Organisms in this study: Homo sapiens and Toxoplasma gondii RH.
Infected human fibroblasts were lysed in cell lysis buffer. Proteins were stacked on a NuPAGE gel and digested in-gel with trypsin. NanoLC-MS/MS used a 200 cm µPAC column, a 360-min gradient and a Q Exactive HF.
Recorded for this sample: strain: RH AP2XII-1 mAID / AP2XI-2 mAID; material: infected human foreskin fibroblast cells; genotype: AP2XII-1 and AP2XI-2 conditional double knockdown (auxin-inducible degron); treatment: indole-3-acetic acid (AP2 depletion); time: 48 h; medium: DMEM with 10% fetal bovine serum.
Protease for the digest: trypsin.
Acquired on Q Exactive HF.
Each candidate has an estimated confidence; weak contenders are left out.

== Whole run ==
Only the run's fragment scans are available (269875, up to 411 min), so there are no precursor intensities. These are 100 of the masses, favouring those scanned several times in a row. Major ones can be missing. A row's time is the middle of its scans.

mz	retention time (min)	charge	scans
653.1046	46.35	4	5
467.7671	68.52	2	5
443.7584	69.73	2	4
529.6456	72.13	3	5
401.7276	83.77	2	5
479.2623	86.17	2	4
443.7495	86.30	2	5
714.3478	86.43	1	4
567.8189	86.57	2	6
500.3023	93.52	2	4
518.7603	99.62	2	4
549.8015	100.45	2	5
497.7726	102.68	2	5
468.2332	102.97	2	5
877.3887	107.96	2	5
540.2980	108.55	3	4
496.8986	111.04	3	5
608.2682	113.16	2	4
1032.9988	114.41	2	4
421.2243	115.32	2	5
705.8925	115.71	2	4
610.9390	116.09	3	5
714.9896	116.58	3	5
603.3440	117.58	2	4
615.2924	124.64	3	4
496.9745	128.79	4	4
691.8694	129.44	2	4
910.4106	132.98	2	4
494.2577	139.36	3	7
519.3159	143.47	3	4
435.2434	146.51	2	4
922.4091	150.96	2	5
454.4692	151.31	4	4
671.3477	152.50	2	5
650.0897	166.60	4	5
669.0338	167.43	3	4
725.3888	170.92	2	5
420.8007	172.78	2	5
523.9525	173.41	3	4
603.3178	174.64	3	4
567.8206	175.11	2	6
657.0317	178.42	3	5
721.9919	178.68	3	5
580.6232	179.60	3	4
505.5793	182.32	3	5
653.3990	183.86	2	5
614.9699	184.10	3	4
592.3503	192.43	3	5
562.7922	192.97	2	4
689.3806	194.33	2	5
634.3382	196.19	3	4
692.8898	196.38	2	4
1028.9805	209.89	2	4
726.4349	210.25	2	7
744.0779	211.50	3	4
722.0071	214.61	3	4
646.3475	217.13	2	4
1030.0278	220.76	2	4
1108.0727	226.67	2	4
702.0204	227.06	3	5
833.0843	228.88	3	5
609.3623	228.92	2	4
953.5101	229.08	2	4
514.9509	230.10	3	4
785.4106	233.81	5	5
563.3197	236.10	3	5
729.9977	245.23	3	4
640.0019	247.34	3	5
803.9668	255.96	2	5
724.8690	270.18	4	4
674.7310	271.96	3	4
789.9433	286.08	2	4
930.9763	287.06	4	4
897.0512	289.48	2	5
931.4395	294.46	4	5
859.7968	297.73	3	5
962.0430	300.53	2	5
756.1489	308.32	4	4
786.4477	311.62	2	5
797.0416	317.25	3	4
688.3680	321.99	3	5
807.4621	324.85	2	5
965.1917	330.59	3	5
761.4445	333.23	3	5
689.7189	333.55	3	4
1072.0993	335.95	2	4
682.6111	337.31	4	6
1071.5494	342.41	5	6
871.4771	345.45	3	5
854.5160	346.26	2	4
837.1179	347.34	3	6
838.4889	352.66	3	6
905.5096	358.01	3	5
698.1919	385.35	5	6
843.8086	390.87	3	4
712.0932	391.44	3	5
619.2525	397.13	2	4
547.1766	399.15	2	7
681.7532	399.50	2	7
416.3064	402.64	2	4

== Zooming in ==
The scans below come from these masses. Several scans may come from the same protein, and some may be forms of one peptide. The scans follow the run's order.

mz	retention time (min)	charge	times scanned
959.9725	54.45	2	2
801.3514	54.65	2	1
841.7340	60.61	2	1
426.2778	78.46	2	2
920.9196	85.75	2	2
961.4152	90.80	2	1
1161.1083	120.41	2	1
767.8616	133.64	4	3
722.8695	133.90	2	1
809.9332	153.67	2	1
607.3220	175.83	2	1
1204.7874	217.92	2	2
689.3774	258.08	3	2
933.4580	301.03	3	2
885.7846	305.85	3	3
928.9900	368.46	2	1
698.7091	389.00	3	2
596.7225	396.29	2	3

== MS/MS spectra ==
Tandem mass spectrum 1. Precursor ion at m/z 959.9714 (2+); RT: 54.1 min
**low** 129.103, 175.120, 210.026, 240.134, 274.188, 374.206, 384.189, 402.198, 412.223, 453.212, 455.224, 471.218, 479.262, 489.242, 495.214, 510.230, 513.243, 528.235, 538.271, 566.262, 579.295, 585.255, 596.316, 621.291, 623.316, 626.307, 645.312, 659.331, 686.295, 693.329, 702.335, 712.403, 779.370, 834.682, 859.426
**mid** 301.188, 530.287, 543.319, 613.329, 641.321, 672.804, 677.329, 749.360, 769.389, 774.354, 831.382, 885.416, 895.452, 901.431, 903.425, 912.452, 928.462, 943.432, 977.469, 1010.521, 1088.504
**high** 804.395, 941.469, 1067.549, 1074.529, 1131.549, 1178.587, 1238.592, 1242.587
Peak assignments: no ion series assigned
Best match: no confident match

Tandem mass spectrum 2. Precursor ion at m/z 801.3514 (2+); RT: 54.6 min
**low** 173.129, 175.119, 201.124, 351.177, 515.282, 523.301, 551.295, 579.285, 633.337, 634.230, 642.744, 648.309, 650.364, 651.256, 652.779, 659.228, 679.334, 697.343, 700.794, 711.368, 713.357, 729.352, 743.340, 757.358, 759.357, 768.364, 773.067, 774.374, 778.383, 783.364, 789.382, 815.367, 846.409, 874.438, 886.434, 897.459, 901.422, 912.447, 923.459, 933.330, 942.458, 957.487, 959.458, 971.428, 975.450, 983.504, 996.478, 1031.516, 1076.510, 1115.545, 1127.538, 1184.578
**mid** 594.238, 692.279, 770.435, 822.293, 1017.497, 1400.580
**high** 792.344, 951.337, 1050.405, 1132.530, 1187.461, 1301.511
Peak assignments: no ion series assigned
Best match: no confident match

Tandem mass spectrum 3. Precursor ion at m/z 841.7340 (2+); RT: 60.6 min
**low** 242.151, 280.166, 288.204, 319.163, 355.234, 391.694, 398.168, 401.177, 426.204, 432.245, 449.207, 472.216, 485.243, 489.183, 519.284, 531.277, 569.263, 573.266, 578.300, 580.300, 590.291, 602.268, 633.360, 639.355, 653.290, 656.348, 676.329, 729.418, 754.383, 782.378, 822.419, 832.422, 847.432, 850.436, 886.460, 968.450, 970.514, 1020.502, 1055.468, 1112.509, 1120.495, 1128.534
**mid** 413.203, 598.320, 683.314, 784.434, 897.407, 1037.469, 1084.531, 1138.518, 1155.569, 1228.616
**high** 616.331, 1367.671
Peak assignments: no ion series assigned
Best match: unidentified
Several fragments fit a peptide of similar m/z: REDAPNVDASTPDANWPRPGETK (3+), giving b3 401.18, b4 472.22, y5 531.28, b6 683.31, b7 782.38, y7 784.43, b8 897.41, y8 970.51, b10 1055.47, y12 1367.67

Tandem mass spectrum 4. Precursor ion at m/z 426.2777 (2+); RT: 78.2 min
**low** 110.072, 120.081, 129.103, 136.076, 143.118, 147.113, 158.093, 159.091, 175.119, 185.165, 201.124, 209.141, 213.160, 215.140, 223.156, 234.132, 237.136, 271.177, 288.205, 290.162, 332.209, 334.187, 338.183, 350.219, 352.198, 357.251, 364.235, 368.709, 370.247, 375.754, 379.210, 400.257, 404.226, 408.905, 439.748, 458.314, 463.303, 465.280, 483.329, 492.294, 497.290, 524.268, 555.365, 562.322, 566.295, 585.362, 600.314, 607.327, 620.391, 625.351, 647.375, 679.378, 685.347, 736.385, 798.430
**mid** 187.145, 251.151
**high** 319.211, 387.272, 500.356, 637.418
Peak assignments:
mz,ion
110.07,immonium H
158.09,y1-NH3
175.12,y1
223.16,a2
251.15,b2
271.18,y2-NH3
288.21,y2
364.24,b3
370.25,y3-NH3
387.27,y3
465.28,b4
Best match: LHLTVLR (tentative, 45%) / LHITVLR (tentative, 45%)

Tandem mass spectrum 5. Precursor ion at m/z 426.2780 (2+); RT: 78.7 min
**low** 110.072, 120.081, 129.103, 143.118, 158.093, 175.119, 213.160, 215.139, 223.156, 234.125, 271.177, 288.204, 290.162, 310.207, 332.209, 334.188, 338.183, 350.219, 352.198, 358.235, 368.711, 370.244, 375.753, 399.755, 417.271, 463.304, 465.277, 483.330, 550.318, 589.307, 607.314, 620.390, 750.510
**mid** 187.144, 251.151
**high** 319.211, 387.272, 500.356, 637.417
Peak assignments:
mz,ion
110.07,immonium H
158.09,y1-NH3
175.12,y1
187.14,internal-TL-CO
213.16,internal-LV
215.14,internal-TL
223.16,a2
251.15,b2
271.18,y2-NH3
288.20,y2
334.19,b3-H2O
352.20,b3
370.24,y3-NH3
387.27,y3
417.27,p-H2O 2+
483.33,y4-NH3
500.36,y4
Best match: LHTLVLR (fair, 70%)

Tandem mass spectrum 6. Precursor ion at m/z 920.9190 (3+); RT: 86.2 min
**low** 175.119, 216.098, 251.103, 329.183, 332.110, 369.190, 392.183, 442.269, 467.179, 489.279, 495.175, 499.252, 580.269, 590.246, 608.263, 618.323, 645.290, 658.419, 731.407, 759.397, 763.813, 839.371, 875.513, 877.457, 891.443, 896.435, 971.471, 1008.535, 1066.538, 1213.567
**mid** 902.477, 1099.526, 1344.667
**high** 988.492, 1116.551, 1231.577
Peak assignments: no ion series assigned
Best match: no peptide assigned
Several fragments fit a peptide of similar m/z: TDDYLDQPC[Carbamidomethyl]LETVNR (2+), giving y1 175.12, b3 332.11, y4 489.28, b4 495.18, y5 618.32, y6 731.41, y8 988.49, y9 1116.55, y10 1231.58

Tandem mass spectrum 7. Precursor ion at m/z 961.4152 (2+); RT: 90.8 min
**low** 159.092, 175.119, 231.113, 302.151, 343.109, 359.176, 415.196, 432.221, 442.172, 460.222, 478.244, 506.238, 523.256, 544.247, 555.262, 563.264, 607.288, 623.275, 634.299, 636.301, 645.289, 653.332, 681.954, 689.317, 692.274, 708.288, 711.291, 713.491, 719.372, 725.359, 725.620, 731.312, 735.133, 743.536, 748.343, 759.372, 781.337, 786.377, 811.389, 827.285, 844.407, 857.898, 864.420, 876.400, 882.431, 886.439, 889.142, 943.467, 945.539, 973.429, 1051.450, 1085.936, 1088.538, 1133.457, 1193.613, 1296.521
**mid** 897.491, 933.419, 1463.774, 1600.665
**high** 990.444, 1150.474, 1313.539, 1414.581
Peak assignments: no ion series assigned
Best match: unidentified
Several fragments fit a peptide of similar m/z: FTAWTYC[Carbamidomethyl]GGQNAMQER (2+), giving y1 175.12, y3 432.22, b4 506.24, y4 563.26, b5 607.29, y5 634.30, y6 748.34, y7 876.40, y8 933.42, y9 990.44, y10 1150.47, y11 1313.54, y12 1414.58, y13 1600.67

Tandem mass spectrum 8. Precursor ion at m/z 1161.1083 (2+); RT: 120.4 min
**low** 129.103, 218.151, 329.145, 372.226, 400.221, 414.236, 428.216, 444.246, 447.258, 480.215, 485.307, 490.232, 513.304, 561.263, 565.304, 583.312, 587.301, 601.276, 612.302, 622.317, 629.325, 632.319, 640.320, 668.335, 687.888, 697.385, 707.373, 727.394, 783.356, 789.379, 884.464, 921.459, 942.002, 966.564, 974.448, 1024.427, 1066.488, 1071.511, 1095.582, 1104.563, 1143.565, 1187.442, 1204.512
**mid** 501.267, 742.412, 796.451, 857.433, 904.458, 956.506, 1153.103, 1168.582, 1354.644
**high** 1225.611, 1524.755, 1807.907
Peak assignments:
mz,ion
129.10,y1-H2O
218.15,y2
400.22,internal-KGDV
414.24,b4
444.25,y4
485.31,a5
501.27,y5
513.30,b5
583.31,internal-PSVGLE
612.30,y6-NH3
629.33,y6
697.39,b7
742.41,y7
796.45,b8
857.43,y8
904.46,y18 2+
956.51,y9
966.56,b10
1168.58,y11
1225.61,y12
1354.64,y13
1524.76,y15
1807.91,y18
Best match: IKGDVPSVGLEGPDVDLQGPEAK at M+1 (good, 90%)

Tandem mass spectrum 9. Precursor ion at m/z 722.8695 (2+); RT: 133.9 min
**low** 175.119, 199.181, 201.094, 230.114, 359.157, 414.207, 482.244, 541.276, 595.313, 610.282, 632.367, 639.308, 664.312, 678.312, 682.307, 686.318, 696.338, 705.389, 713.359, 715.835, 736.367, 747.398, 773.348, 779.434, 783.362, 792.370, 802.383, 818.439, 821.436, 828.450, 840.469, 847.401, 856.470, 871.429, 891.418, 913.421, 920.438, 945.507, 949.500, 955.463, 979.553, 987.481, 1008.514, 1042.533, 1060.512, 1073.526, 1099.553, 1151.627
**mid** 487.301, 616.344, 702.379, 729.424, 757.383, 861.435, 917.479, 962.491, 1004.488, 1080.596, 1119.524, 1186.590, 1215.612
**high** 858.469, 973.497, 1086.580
Peak assignments:
mz,ion
175.12,y1
230.11,b3
359.16,b4
487.30,y4
616.34,y5
729.42,y6
858.47,y7
973.50,y8
1086.58,y9
Best match: SAAELDELEAQIR (firm, 99%)

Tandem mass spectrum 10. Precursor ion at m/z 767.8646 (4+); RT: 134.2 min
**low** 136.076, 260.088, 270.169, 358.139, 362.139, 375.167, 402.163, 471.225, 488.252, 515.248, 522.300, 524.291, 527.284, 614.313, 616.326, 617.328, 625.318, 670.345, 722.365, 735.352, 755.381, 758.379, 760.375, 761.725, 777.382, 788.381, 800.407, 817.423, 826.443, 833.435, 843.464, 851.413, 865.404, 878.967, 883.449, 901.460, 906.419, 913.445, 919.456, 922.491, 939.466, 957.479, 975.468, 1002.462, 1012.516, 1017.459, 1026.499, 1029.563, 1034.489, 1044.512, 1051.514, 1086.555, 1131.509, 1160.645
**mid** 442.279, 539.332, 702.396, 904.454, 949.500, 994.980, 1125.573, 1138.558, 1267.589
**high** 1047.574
Peak assignments:
mz,ion
136.08,immonium Y
260.09,b3
270.17,y5 2+
362.14,internal-VDM[Oxidation]
402.16,b5
442.28,y4
515.25,b6
522.30,y5-NH3
539.33,y5
614.31,b7
702.40,y6
817.42,y7
904.45,y8
913.45,y24 3+
975.47,y26 3+
1034.49,y9-NH3
1051.51,y9
1138.56,y10
1267.59,y11
Best match: SGDAAIVDM[Oxidation]VPGK[Carbamidomethyl]PMC[Carbamidomethyl]VESFSDYPPLGR (tentative, 50%) / SGDAAIVDM[Oxidation]VPGKPM[Carbamidomethyl]C[Carbamidomethyl]VESFSDYPPLGR (speculative, 15%)

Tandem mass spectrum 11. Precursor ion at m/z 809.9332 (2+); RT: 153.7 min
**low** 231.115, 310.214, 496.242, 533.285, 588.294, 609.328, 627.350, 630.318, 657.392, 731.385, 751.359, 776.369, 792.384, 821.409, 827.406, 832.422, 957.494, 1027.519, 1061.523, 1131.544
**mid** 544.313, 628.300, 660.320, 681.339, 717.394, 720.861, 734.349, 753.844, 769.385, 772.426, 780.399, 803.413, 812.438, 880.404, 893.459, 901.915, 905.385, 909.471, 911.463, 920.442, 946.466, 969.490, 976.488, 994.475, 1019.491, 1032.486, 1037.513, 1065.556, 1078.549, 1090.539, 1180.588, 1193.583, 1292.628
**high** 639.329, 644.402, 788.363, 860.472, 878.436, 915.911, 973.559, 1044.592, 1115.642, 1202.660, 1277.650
Peak assignments:
mz,ion
628.30,b7-H2O
644.40,y6
860.47,y8
973.56,y9
1044.59,y10
1115.64,y11
1202.66,y12
Best match: ESSLSAALSEPSLLSK (good, 90%)

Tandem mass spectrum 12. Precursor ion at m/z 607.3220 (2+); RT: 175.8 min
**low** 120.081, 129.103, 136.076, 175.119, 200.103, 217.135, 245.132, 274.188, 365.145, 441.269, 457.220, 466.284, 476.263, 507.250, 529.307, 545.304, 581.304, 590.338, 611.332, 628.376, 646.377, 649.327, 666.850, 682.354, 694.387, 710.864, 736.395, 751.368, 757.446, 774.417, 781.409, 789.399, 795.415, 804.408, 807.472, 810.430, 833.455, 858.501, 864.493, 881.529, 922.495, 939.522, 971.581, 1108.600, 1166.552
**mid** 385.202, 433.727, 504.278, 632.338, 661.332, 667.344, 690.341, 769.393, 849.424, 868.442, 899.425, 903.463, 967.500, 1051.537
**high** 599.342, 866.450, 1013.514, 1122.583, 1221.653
Peak assignments:
mz,ion
120.08,immonium F
175.12,y1
433.73,y7 2+
661.33,y5-NH3
849.42,y7-NH3
866.45,y7
1013.51,y8
Best match: TVFSTREAFR (speculative, 30%)
Probably co-isolated: LSAQAQVAEDILDKYR (3+), giving y4 581.30, y5 694.39, y6 807.47, y7 922.50, y8 1051.54, y9 1122.58, y10 1221.65

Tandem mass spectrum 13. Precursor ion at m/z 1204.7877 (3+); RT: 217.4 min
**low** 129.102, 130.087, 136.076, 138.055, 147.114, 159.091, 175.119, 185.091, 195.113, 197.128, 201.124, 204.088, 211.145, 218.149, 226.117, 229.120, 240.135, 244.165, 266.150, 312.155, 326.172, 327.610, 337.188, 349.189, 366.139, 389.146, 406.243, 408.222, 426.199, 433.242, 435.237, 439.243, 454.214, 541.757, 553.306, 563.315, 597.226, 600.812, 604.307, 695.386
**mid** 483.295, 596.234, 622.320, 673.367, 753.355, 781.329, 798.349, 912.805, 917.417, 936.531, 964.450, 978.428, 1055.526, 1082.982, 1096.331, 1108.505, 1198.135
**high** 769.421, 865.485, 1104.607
Peak assignments: no ion series assigned
Best match: none found

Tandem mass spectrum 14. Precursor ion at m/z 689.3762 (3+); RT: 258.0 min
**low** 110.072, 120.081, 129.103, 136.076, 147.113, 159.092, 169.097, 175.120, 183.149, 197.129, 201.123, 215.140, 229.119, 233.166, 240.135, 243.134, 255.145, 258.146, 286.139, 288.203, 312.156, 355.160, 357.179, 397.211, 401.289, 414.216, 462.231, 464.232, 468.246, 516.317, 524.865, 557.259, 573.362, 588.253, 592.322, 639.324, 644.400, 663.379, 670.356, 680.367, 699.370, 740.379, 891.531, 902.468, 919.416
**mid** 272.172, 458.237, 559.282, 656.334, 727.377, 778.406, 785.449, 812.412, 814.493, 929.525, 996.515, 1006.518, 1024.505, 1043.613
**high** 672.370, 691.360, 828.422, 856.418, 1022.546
Peak assignments:
mz,ion
129.10,y1-H2O
147.11,y1
286.14,internal-LDG
355.16,internal-GAEP
357.18,internal-ALDG
397.21,internal-PALD
573.36,y5
644.40,y6
656.33,b6
727.38,b7
814.49,y8
828.42,a8
856.42,b8
929.53,y9
996.52,a10
1024.51,b10
Best match: RLEEAGAEPALDGLAAELLK (good, 90%)

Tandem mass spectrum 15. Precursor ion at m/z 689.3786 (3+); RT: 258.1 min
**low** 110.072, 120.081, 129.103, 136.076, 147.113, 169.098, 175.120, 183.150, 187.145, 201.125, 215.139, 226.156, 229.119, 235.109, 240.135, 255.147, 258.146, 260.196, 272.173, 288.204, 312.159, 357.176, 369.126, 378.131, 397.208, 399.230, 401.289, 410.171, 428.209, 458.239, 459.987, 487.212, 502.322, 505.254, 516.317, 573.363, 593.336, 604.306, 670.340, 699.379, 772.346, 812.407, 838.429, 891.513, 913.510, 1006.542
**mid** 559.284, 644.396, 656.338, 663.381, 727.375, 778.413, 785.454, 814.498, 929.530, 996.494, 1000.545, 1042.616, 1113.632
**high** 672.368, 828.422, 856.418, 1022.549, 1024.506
Same precursor as scan 14 and at about the same time. The peaks in common include that scan's b7, b8, b10, y1, y5, y6, y8 and y9.
Peak assignments:
mz,ion
129.10,y1-H2O
147.11,y1
169.10,internal-PA
187.15,y3 2+
201.13,internal-LD-CO
229.12,internal-LD
260.20,y2
357.18,internal-ALDG
397.21,internal-PALD
399.23,b3
502.32,y4
573.36,y5
644.40,y6
656.34,b6
699.38,a7
727.38,b7
814.50,y8
828.42,a8
838.43,b17-H2O 2+
856.42,b8
929.53,y9
1024.51,b10
1042.62,y10
Best match: RLEEAGAEPALDGLAAELLK (firm, 99%)

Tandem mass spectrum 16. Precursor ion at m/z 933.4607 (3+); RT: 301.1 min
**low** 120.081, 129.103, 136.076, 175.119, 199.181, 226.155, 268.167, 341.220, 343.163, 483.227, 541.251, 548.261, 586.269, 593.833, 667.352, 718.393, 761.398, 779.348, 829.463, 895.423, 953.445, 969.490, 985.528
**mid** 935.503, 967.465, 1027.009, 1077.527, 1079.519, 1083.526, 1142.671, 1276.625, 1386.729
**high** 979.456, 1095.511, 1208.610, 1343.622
Peak assignments:
mz,ion
120.08,immonium F
129.10,y1-H2O
136.08,immonium Y
341.22,internal-LLN
548.26,b9 2+
895.42,b7
979.46,y8
1095.51,b9
1208.61,b10
1276.63,y11
Best match: FDREFSLAELLNSPVTPAEYEGWK (tentative, 60%)

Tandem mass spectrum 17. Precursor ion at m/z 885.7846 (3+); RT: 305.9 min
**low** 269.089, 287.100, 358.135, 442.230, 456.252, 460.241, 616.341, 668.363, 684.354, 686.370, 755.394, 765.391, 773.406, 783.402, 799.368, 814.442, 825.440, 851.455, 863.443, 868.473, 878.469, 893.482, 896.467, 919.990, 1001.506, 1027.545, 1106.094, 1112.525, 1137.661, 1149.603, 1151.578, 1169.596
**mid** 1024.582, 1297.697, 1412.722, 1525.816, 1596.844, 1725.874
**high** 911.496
Peak assignments:
mz,ion
269.09,b3-H2O
287.10,b3
358.14,b4
442.23,y4-H2O
456.25,y8 2+
460.24,y4
616.34,y5
799.37,b9-H2O
814.44,y7
863.44,y15 2+
893.48,y8-H2O
911.50,y8
919.99,y16 2+
1024.58,y9
1106.09,y20 2+
1112.53,b12-H2O
1137.66,y10
1149.60,y21 2+
1297.70,y11
1412.72,y12
1525.82,y13
1596.84,y14
1725.87,y15
Best match: DGNASGTTLLEALDC[Carbamidomethyl]ILPPTRPTDK (firm, 99%)

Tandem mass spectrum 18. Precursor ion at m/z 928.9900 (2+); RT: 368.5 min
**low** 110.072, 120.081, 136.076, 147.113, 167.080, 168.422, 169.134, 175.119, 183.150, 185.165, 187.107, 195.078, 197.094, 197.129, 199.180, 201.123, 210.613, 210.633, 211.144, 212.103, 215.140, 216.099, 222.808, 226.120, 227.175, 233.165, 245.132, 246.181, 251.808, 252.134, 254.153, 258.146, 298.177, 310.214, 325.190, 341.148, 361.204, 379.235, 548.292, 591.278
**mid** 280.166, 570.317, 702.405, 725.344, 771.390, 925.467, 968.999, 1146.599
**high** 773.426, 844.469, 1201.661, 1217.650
Peak assignments:
mz,ion
147.11,y1
216.10,a2
246.18,y2
280.17,internal-PVT-H2O
298.18,internal-PVT
341.15,b3
361.20,y3
773.43,y7
1146.60,y10
1217.65,y11
Best match: NEPVTVAMLEDLIADVK (good, 90%)

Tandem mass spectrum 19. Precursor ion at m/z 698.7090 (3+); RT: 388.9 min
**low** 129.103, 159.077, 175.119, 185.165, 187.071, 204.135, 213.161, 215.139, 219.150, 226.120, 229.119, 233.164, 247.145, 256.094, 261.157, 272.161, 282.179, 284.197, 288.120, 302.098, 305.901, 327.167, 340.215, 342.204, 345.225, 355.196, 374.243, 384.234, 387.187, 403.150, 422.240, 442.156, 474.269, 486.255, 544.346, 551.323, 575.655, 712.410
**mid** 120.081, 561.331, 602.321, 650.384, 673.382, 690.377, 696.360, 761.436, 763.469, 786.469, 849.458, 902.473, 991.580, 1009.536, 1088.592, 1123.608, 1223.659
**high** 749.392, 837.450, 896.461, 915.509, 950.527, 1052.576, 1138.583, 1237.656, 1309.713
Peak assignments:
mz,ion
129.10,y1-H2O
159.08,a2
187.07,b2
204.14,y2
261.16,y3
272.16,internal-TGI
284.20,internal-GLL
302.10,b3
374.24,y4
387.19,internal-DTGI
403.15,b4
442.16,b5-H2O
544.35,y6
673.38,y7
761.44,y15 2+
786.47,y8
915.51,y9
1052.58,y10
1123.61,y11
1309.71,y13
Best match: DADTGIVLSVAHEIEGLLGGK (firm, 99%)
Probably co-isolated: ADTIVDVATLTGAVIVALGYK (3+), giving b3 288.12, y5 551.32, y6 650.38, y7 763.47

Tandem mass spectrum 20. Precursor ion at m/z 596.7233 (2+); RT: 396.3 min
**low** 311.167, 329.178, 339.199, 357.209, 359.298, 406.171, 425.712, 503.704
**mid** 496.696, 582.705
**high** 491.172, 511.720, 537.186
Peak assignments: no ion series assigned
Best match: no confident match

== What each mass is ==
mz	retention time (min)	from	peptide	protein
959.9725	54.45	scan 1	unknown	-
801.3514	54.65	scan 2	unknown	-
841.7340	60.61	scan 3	unknown	-
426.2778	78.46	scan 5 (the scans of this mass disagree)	LHTLVLR (uncertain)	-
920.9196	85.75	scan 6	unknown	-
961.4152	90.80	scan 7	unknown	-
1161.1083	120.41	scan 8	IKGDVPSVGLEGPDVDLQGPEAK at M+1	AHNAK
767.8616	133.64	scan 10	SGDAAIVDM[Oxidation]VPGK[Carbamidomethyl]PMC[Carbamidomethyl]VESFSDYPPLGR (uncertain)	EEF1A1 (or a close relative), if the peptide is right
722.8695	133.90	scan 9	SAAELDELEAQIR	CACTIN
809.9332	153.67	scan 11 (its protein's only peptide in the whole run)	ESSLSAALSEPSLLSK	Rab5-interacting (Rab5ip) protein (B9PYS5) (rests on one peptide)
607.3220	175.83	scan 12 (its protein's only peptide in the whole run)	TVFSTREAFR (only a guess)	HECT-domain (Ubiquitin-transferase) domain-containing protein (A0A0F7UYB1), if the peptide is right (rests on one peptide)
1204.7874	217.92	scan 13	unknown	-
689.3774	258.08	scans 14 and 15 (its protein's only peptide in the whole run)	RLEEAGAEPALDGLAAELLK	Histone lysine demethylase JMJC1/KDM5D/JARID1D (B6KVK1) (rests on one peptide)
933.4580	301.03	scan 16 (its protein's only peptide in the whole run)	FDREFSLAELLNSPVTPAEYEGWK (uncertain)	RNA polymerase-associated protein RTF1 (B9QJP2), if the peptide is right (rests on one peptide)
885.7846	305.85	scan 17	DGNASGTTLLEALDC[Carbamidomethyl]ILPPTRPTDK	EEF1A1 (or a close relative)
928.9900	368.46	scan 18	NEPVTVAMLEDLIADVK	CACTIN
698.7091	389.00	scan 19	DADTGIVLSVAHEIEGLLGGK	CACTIN
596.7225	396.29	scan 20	unknown	-

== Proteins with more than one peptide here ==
- Scans 9, 18 and 19: 3 peptides of Splicing factor Cactin (CACTIN, B6KG46, Toxoplasma gondii). These scans cover residues 213-229 and 297-330 of its 688 residues.